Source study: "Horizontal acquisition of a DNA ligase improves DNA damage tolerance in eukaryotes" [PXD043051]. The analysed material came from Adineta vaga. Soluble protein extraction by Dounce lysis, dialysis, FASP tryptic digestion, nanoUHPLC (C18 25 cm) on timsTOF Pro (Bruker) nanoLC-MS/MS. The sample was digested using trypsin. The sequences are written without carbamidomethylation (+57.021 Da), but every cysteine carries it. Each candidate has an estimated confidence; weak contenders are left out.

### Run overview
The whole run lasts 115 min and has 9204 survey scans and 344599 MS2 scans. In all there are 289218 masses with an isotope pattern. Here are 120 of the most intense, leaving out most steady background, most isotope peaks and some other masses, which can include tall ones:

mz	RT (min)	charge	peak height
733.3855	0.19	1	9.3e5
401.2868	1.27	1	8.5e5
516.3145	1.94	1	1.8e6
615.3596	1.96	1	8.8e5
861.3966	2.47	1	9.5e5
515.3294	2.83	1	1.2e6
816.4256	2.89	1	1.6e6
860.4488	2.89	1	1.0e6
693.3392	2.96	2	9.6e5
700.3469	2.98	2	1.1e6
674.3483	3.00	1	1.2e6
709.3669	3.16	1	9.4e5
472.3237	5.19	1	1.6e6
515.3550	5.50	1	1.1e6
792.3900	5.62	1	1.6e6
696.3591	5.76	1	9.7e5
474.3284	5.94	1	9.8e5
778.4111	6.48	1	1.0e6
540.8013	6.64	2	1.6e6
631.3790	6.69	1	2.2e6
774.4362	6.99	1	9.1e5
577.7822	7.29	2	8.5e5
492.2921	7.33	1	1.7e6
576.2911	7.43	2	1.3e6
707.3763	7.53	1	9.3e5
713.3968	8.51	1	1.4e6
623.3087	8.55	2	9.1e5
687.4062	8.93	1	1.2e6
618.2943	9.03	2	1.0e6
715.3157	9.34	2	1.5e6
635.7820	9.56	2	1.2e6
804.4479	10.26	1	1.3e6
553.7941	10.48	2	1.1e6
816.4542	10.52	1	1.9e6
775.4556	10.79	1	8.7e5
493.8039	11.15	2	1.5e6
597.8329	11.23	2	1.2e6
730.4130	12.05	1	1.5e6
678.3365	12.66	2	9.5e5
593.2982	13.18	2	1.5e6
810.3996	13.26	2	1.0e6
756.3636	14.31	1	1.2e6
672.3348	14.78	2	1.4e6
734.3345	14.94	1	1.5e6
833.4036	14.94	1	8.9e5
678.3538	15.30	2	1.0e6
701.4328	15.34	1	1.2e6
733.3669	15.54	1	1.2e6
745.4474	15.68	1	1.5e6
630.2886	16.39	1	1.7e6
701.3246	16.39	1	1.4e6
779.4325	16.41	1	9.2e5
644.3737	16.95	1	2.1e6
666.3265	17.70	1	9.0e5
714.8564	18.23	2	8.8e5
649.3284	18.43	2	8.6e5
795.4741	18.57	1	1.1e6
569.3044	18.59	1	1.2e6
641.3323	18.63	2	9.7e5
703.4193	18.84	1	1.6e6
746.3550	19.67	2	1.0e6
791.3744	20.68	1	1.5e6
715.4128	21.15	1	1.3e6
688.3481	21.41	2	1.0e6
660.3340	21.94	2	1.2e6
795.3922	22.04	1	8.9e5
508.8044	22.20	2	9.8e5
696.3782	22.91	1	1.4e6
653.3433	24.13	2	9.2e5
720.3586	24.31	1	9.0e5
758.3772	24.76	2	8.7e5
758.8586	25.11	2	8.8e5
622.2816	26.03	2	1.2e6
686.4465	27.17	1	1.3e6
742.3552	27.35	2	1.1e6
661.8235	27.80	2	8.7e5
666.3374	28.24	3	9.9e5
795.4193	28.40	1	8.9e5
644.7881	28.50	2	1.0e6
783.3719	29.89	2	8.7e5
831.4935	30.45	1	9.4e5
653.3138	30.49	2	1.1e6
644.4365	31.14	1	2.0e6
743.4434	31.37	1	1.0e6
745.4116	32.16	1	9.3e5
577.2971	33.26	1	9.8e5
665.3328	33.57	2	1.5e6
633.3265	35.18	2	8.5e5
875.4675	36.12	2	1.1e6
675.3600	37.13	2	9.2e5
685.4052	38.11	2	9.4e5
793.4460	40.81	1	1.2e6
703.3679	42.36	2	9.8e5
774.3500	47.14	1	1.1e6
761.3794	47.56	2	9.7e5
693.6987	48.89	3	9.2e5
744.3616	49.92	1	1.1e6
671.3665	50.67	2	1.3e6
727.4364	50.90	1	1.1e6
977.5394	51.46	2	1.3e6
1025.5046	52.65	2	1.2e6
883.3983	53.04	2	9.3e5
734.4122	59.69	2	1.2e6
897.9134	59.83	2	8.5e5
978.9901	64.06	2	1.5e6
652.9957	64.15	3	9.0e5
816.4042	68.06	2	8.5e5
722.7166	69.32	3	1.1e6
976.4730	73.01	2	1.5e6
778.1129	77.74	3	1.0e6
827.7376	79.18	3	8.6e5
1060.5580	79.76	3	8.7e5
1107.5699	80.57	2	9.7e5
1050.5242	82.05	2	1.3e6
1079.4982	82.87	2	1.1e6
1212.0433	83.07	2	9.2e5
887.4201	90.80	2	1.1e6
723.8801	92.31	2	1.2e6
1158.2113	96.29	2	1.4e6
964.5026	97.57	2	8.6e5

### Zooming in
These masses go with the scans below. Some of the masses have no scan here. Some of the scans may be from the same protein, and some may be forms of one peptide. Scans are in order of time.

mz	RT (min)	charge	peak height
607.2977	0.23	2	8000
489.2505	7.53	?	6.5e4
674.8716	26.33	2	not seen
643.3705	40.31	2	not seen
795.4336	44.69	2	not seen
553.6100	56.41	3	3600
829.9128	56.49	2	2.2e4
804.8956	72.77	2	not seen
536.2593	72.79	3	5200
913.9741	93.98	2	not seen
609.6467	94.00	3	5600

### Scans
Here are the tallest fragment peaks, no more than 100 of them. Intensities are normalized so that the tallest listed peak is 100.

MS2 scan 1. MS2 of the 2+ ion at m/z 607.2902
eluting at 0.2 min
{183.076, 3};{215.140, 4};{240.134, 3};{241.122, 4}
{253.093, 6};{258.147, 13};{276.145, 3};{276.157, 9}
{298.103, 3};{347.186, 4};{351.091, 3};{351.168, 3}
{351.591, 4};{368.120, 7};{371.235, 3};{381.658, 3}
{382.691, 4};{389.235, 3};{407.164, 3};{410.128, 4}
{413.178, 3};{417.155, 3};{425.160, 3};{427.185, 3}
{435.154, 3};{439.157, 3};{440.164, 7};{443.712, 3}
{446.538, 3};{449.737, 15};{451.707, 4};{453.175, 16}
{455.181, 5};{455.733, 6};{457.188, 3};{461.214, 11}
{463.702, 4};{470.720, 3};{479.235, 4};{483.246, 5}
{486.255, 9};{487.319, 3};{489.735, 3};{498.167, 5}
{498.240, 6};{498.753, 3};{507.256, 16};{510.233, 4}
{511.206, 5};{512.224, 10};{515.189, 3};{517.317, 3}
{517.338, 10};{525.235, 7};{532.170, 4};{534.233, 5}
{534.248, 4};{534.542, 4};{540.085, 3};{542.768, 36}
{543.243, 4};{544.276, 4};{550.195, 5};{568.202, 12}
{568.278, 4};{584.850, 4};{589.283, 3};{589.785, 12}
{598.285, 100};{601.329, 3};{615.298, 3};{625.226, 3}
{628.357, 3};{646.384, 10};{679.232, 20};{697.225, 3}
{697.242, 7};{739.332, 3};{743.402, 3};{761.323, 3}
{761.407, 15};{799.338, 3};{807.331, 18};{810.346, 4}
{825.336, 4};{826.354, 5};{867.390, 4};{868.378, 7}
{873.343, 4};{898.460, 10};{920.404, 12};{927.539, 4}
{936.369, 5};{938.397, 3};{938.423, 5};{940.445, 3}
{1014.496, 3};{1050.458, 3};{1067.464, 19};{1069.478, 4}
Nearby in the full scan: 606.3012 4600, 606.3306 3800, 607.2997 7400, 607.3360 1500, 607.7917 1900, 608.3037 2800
Peptide call: EADHDEKIEK
Confidence: 65%
Not ruled out: EADHDEKLEK, probability 30%
Peak labels under the best match: {"b2-H2O": 183.076, "int DH": 253.093, "y2-H2O": 258.147, "y2": 276.157, "b3-H2O": 298.103, "int DHD": 368.120, "y3-H2O": 371.235, "y3": 389.235, "b7^2": 413.178, "b4-H2O": 435.154, "int ADHD": 439.157, "y7^2": 449.737, "b4": 453.175, "int DEKI": 486.255, "y8-H2O^2": 498.240, "y8^2": 507.256, "int HDEK": 510.233, "y4": 517.338, "b9-H2O^2": 525.235, "b9^2": 534.233, "y9-NH3^2": 534.248, "y9^2": 542.768, "b5-H2O": 550.195, "b5": 568.202, "prec-H2O^2": 598.285, "y5-H2O": 628.357, "y5": 646.384, "b6-H2O": 679.232, "b6": 697.242, "y6-H2O": 743.402, "y6": 761.407, "b7-H2O": 807.331, "b7": 825.336, "y7": 898.460, "b8-H2O": 920.404, "b8": 938.423, "b9": 1067.464}

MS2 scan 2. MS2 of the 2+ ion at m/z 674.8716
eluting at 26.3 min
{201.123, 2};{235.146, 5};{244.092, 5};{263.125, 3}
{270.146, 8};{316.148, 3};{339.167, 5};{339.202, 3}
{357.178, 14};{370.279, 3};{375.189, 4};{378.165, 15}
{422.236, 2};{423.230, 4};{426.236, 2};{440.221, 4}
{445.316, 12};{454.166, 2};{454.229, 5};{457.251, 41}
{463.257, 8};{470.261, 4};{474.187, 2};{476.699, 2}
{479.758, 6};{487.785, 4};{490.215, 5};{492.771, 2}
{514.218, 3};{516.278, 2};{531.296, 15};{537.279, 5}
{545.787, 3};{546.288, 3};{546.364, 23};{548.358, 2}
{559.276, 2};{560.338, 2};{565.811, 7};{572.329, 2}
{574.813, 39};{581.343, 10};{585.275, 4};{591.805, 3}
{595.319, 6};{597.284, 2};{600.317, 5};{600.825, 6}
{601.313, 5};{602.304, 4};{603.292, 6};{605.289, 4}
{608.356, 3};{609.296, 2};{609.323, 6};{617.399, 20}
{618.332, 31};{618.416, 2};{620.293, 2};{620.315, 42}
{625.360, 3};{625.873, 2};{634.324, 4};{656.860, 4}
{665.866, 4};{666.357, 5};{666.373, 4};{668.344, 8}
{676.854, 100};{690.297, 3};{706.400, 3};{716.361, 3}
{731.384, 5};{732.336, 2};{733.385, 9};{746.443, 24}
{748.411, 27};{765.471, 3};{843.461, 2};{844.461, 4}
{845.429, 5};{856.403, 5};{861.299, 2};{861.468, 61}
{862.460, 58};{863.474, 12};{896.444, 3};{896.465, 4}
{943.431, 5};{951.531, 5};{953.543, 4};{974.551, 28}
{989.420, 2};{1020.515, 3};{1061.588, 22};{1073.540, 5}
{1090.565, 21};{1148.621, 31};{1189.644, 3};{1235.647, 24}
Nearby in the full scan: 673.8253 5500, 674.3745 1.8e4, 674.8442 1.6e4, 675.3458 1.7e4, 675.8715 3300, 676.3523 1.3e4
Peptide call: ISSSLDEATGLKK
Confidence: 99%
Not ruled out: -
Peak labels: {"b2": 201.123, "b3-H2O": 270.146, "b4-H2O": 357.178, "b4": 375.189, "y8-H2O^2": 422.236, "y4": 445.316, "b5-H2O": 470.261, "y9^2": 487.785, "y10^2": 531.296, "y5": 546.364, "y11-H2O^2": 565.811, "y11^2": 574.813, "b6": 603.292, "y12-H2O^2": 609.323, "y6": 617.399, "y12^2": 618.332, "prec-H2O^2": 665.866, "prec-NH3^2": 666.357, "prec-H2O^2 isotope": 666.373, "b7": 732.336, "y7": 746.443, "y8-H2O": 843.461, "y8": 861.468, "b10-H2O": 943.431, "y9": 974.551, "y10": 1061.588, "y11": 1148.621, "y12": 1235.647}

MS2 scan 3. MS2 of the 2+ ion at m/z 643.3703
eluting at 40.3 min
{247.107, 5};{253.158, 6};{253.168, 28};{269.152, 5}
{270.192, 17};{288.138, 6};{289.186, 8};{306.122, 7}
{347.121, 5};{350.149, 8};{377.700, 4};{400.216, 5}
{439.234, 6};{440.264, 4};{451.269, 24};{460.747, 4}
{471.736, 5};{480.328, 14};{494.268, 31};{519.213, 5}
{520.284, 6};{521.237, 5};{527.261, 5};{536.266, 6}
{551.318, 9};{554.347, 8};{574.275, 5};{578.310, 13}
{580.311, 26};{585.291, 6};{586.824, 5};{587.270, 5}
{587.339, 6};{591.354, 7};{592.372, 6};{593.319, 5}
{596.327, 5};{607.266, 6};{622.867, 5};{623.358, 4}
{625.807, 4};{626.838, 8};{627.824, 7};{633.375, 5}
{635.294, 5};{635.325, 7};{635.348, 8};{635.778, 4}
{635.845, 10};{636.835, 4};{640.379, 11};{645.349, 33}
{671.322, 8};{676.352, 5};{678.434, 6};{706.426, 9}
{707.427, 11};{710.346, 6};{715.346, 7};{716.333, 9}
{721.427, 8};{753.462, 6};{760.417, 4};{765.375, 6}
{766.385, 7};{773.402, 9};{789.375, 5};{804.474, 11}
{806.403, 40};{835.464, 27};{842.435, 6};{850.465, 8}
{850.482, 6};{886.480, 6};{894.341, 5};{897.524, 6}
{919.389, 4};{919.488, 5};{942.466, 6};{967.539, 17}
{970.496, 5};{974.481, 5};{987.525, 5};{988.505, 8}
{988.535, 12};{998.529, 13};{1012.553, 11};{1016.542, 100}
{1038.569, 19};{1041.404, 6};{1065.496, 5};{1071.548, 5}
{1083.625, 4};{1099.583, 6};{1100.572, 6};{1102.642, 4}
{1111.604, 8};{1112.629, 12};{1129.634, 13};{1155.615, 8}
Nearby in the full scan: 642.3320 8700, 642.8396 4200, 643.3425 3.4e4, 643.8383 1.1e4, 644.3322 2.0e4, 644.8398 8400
Peptide call: IRPLPEEYLR
Confidence: 99%
Not ruled out: -
Peak labels: {"b2-NH3": 253.168, "b2": 270.192, "y3": 451.269, "b4": 480.328, "y9-NH3^2": 578.310, "y4": 580.311, "y9^2": 586.824, "a6": 678.434, "b6": 706.426, "y6-NH3": 789.375, "y6": 806.403, "b7": 835.464, "y7": 919.488, "b8": 998.529, "y8": 1016.542, "a9": 1083.625, "b9": 1111.604, "y9-NH3": 1155.615}

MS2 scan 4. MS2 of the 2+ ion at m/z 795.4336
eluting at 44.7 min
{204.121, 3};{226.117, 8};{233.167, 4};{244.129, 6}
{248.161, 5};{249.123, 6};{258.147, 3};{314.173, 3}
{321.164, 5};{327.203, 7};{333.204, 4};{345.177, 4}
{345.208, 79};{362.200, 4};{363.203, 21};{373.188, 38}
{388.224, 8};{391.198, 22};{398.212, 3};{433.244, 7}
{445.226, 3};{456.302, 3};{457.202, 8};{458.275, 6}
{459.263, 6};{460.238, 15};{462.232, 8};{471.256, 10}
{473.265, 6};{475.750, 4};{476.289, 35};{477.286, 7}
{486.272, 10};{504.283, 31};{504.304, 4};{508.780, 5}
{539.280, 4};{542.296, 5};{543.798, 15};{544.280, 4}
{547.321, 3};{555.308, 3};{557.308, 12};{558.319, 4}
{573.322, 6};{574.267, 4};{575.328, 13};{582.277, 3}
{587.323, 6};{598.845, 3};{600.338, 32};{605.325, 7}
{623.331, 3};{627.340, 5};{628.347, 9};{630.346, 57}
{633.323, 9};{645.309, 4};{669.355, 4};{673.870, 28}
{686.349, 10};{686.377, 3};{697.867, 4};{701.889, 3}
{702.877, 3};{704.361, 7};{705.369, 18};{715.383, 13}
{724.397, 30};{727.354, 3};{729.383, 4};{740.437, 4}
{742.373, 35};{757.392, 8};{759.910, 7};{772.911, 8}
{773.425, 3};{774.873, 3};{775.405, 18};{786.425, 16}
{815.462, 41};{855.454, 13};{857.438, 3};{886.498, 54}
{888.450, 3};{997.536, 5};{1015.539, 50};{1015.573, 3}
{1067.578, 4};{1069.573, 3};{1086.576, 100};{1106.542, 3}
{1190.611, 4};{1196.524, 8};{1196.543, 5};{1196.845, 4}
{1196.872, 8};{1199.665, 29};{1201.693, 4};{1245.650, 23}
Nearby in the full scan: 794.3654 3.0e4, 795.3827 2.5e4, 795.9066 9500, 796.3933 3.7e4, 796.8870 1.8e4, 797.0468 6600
Peptide call: no peptide assigned

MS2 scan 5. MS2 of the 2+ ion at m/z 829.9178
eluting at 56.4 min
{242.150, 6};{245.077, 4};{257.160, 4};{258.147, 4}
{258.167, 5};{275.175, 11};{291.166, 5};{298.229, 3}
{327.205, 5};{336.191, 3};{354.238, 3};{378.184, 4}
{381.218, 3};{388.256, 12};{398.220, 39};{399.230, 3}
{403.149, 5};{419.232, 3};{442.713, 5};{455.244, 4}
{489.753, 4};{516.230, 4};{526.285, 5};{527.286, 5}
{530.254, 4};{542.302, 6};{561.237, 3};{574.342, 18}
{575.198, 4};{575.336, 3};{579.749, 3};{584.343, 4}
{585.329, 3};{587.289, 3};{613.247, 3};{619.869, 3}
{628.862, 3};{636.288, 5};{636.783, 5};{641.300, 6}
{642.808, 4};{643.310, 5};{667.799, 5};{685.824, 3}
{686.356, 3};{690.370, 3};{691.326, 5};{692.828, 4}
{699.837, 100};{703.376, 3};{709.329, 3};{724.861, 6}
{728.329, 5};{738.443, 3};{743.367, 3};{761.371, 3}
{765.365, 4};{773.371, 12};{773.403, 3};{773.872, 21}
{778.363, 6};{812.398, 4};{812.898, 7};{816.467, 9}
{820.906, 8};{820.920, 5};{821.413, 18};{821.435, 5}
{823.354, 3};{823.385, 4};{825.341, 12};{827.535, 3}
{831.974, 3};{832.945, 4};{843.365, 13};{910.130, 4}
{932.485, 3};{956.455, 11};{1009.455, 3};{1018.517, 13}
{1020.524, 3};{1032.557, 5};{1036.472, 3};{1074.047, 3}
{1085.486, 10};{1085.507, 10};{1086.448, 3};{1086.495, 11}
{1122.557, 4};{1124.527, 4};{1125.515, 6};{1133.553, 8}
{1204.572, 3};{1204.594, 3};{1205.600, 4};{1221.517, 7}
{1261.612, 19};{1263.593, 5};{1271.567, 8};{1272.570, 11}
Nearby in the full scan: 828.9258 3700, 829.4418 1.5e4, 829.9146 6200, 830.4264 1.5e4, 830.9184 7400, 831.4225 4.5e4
Peptide call: IFHGADSDIEWLQK
Confidence: 99%
Not ruled out: -
Peak labels: {"int LQ": 242.150, "y2-H2O": 257.160, "y2-NH3": 258.147, "y2": 275.175, "y3": 388.256, "b3": 398.220, "b4": 455.244, "b5": 526.285, "int IEWL": 542.302, "y4": 574.342, "b11^2": 636.288, "b6": 641.300, "y5-NH3": 686.356, "y12-NH3^2": 691.326, "b12^2": 692.828, "y12^2": 699.837, "y5": 703.376, "b7": 728.329, "y13^2": 773.371, "y13^2 isotope": 773.872, "y6": 816.467, "prec-H2O^2": 820.906, "prec-NH3^2": 821.413, "b8-H2O": 825.341, "b8": 843.365, "b9": 956.455, "y8": 1018.517, "b10": 1085.486, "b10 isotope": 1086.495, "y9": 1133.553, "y10": 1204.594, "y10 isotope": 1205.600, "y11": 1261.612, "b11": 1271.567, "b11 isotope": 1272.570}

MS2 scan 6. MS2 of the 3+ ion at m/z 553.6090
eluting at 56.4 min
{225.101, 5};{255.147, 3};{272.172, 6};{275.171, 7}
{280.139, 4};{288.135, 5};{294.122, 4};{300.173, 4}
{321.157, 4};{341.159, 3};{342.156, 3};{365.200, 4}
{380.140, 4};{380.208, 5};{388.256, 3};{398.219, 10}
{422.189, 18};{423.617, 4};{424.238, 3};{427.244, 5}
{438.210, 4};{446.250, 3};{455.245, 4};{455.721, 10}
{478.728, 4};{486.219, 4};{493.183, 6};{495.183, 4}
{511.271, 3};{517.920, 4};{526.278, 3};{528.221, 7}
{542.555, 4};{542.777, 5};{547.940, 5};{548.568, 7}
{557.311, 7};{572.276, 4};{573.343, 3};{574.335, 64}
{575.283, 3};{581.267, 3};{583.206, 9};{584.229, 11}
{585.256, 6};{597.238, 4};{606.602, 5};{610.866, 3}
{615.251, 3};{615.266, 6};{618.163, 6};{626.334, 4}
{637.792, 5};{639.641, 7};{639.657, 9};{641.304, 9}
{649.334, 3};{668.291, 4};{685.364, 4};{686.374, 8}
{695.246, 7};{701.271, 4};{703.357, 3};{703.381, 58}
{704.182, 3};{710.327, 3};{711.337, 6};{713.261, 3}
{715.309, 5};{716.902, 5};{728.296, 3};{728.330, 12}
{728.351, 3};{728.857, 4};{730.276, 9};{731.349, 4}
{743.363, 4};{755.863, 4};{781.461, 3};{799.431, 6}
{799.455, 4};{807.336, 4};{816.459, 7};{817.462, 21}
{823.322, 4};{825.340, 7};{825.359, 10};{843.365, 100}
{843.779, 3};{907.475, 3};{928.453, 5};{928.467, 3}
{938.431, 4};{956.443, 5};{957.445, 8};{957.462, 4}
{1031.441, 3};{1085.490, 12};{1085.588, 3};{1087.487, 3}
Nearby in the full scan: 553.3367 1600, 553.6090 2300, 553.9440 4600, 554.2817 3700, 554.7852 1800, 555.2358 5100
Same neutral mass as scan 5, at another charge and at about the same time. Recurring here: scan 5's b8, b9, b10, y2, y3, y4, y5 and y6.
Peptide call: IFHGADSDIEWLQK
Confidence: 99%
Not ruled out: -
Peak labels: {"y2": 275.171, "int WL": 300.173, "b6^2": 321.157, "int FHG": 342.156, "b3-H2O": 380.208, "y3": 388.256, "b3": 398.219, "b8^2": 422.189, "a4": 427.244, "b4": 455.245, "b9^2": 478.728, "b5": 526.278, "prec-NH3^3": 547.940, "y4-NH3": 557.311, "y4": 574.335, "b6": 641.304, "y5-H2O": 685.364, "y5": 703.381, "b7-H2O": 710.327, "b7": 728.330, "y6-NH3": 799.431, "y6": 816.459, "b8-H2O": 825.359, "b8": 843.365, "a9": 928.453, "b9-H2O": 938.431, "b9": 956.443, "b10": 1085.490}

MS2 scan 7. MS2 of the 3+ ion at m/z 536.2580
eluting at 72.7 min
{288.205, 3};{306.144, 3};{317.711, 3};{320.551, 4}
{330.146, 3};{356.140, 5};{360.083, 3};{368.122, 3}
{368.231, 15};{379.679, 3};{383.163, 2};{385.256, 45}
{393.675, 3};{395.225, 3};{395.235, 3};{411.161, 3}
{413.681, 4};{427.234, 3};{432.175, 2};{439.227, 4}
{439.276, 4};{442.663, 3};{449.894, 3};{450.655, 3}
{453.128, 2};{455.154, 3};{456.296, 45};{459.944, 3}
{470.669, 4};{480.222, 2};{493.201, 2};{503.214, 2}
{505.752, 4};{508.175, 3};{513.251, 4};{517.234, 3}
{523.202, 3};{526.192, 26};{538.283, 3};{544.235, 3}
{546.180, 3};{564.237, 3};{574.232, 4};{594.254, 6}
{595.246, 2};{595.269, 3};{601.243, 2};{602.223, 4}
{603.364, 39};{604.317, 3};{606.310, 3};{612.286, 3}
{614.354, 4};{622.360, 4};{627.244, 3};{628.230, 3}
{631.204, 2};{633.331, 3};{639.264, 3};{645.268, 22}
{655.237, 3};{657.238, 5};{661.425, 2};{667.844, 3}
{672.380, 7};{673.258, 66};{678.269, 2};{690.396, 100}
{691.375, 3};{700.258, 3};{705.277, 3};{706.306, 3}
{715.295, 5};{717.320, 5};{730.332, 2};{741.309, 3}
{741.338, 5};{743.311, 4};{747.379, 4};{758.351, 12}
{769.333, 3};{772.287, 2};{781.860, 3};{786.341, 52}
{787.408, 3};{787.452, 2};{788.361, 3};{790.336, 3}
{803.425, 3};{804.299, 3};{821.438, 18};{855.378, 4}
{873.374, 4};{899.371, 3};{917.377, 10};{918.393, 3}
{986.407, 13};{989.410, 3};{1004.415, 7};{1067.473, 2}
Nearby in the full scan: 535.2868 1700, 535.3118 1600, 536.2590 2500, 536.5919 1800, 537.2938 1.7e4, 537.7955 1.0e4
Peptide call: ASDHDFLMSFAPLR
Confidence: 99%
Not ruled out: -
Peak labels: {"y2": 288.205, "int SFA": 306.144, "int DHD": 368.122, "y3-NH3": 368.231, "y3": 385.256, "b7^2": 393.675, "b4": 411.161, "int SDHD": 455.154, "y4": 456.296, "b5-H2O": 508.175, "b5": 526.192, "y5": 603.364, "b6-H2O": 655.237, "y6-H2O": 672.380, "b6": 673.258, "y6": 690.396, "a7": 758.351, "b7": 786.341, "y7-H2O": 803.425, "y7": 821.438, "b8-H2O": 899.371, "b8": 917.377, "b9-H2O": 986.407, "b9": 1004.415}

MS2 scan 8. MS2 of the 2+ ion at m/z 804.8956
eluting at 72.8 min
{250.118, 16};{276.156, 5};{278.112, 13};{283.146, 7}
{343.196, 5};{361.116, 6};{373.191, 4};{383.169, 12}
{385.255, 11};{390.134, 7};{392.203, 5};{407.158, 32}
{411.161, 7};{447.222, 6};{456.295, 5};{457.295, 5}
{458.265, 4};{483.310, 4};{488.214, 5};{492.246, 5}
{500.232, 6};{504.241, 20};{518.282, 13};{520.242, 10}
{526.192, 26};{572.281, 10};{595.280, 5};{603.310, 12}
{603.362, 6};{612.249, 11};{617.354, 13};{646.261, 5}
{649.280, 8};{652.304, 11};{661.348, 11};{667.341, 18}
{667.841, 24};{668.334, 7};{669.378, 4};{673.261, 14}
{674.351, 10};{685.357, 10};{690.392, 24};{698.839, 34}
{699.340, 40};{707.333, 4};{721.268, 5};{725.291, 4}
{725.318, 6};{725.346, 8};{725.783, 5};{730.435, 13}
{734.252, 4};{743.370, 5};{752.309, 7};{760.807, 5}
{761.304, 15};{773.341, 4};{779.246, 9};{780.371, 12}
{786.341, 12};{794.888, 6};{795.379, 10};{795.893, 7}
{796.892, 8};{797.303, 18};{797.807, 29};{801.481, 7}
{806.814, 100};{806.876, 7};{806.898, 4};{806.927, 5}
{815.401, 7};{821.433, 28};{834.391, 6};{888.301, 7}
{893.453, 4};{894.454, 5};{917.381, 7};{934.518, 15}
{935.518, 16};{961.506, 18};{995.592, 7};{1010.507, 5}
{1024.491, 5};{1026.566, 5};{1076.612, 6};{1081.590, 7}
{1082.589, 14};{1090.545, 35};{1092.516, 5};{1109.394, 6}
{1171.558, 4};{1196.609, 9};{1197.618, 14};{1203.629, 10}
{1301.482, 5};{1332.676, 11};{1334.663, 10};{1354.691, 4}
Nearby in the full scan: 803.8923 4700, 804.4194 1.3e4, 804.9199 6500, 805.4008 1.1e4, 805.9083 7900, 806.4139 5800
Peptide call: ASDHDFLMSFAPLR via the M+2 peak
Confidence: 99%
Not ruled out: -
Peak labels: {"a4": 383.169, "y3": 385.255, "b4": 411.161, "y4": 456.295, "b5": 526.192, "y5": 603.362, "y11^2": 667.341, "y11^2 isotope": 667.841, "b6": 673.261, "y6": 690.392, "b7": 786.341, "prec-H2O^2": 794.888, "prec-NH3^2": 795.379, "y7": 821.433, "b8": 917.381, "y8": 934.518, "y8 isotope": 935.518, "y9": 1081.590, "y9 isotope": 1082.589, "y10": 1196.609, "y10 isotope": 1197.618}

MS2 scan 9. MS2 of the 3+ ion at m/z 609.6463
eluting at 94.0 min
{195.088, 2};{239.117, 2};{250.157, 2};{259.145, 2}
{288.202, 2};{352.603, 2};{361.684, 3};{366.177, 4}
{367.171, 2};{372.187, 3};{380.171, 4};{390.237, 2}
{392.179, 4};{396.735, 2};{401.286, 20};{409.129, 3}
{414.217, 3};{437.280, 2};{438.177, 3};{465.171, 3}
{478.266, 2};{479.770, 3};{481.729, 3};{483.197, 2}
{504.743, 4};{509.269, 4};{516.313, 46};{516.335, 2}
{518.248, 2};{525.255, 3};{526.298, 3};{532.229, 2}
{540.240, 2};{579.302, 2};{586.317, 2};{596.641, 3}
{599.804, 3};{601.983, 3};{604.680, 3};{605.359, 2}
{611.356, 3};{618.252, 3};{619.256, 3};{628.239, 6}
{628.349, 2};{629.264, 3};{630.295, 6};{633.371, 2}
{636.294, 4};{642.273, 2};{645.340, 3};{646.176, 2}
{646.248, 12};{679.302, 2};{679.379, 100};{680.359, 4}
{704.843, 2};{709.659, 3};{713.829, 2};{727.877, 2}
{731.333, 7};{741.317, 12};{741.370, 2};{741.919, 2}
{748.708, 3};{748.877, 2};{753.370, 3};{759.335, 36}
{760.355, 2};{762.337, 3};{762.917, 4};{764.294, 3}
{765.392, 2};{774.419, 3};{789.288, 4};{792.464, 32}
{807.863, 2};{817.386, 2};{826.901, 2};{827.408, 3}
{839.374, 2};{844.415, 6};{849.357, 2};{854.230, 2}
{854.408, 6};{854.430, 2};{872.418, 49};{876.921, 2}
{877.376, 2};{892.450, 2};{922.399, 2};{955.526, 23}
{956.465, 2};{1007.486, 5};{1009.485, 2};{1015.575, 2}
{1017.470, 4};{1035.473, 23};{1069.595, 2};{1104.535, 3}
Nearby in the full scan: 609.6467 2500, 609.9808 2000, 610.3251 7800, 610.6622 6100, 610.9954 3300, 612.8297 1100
Peptide call: EDTHYLLYIYDLLR
Confidence: 99%
Not ruled out: -
Peak labels: {"y2": 288.202, "b6^2": 380.171, "int YLL": 390.237, "int IYD": 392.179, "y6^2": 396.735, "y3": 401.286, "int HYL": 414.217, "b4-H2O": 465.171, "y7^2": 478.266, "y4": 516.313, "b8^2": 518.248, "y8-NH3^2": 526.298, "a5": 618.252, "b5-H2O": 628.239, "b5": 646.248, "y5": 679.379, "b11^2": 713.829, "a6": 731.333, "b6-H2O": 741.317, "b6": 759.335, "y6": 792.464, "b13^2": 826.901, "b13^2 isotope": 827.408, "b7-H2O": 854.408, "b7": 872.418, "y7": 955.526, "a8": 1007.486, "b8-H2O": 1017.470, "b8": 1035.473}

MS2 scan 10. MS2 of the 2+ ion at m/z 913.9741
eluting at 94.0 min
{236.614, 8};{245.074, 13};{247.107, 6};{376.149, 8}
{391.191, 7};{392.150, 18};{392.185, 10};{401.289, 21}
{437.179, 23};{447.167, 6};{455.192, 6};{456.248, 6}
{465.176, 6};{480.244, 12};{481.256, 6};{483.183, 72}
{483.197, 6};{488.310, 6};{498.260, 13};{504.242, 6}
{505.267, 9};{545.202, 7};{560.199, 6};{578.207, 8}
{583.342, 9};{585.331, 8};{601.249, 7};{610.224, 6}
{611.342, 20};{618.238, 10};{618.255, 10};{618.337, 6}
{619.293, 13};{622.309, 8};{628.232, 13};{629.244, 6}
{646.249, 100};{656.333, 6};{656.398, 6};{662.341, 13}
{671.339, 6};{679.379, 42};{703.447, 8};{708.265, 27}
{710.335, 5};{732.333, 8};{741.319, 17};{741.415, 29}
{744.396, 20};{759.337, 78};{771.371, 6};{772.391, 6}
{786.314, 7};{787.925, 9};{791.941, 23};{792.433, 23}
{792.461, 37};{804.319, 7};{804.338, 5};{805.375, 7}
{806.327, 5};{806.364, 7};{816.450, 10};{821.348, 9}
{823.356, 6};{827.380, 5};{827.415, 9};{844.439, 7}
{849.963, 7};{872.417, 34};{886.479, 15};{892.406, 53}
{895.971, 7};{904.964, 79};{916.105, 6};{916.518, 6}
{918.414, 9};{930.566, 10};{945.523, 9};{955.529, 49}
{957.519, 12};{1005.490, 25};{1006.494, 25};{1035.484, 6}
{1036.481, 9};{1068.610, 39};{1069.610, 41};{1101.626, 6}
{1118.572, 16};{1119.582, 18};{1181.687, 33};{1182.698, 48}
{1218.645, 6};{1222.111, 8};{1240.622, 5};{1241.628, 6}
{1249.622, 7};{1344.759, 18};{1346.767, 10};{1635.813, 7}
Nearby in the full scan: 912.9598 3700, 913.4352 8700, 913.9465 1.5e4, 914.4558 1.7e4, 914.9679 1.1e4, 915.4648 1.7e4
Same neutral mass as scan 9, in a different charge state and at about the same time. Recurring here: scan 9's b5, b6, b7, b8, y3, y5, y6 and y7.
Peptide call: EDTHYLLYIYDLLR
Confidence: 99%
Not ruled out: -
Peak labels: {"b2": 245.074, "int IYD": 392.185, "y3": 401.289, "a4": 455.192, "b4-H2O": 465.176, "b4": 483.183, "int IYDL": 505.267, "a5": 618.255, "b5-H2O": 628.232, "b5": 646.249, "y5-NH3": 662.341, "y5": 679.379, "b6-H2O": 741.319, "y11^2": 741.415, "b6": 759.337, "y12^2": 791.941, "y6": 792.461, "b7": 872.417, "prec-H2O^2": 904.964, "y7": 955.529, "b8": 1035.484, "y8": 1068.610, "y8 isotope": 1069.610, "y9": 1181.687, "y9 isotope": 1182.698, "y10": 1344.759}
Probable second peptide in the scan: DEFANMLISWDIDEK, charge 2, m/z 913.42; its peaks: y5 619.293, b6 708.265, y6 805.375, b7 821.348, y7 892.406, y8 1005.490, y9 1118.572, y10 1249.622

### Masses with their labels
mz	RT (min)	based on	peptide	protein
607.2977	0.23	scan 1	EADHDEKIEK (I or L uncertain)	Exosome complex component 10 homolog (A0A814ITE9)
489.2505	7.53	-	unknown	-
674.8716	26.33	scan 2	ISSSLDEATGLKK	Exosome complex component 10 homolog (A0A814ITE9)
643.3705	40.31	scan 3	IRPLPEEYLR	Exosome complex component 10 homolog (A0A814ITE9)
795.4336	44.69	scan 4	unknown	-
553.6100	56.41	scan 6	IFHGADSDIEWLQK	Exosome complex component 10 homolog (A0A814ITE9)
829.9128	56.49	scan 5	IFHGADSDIEWLQK	Exosome complex component 10 homolog (A0A814ITE9)
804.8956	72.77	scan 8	ASDHDFLMSFAPLR via the M+2 peak	Exosome complex component 10 homolog (A0A814ITE9)
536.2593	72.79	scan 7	ASDHDFLMSFAPLR	Exosome complex component 10 homolog (A0A814ITE9)
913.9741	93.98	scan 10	EDTHYLLYIYDLLR	Exosome complex component 10 homolog (A0A814ITE9)
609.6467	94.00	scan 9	EDTHYLLYIYDLLR	Exosome complex component 10 homolog (A0A814ITE9)

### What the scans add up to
- Scans 1, 2, 3, 5, 6, 7, 8, 9 and 10: 6 peptides of Exosome complex component 10 homolog (IZO911_LOCUS19127, A0A814ITE9, Adineta steineri). These scans cover residues 43-56, 90-99, 111-123, 533-546, 595-604 and 608-621 of its 1037 residues.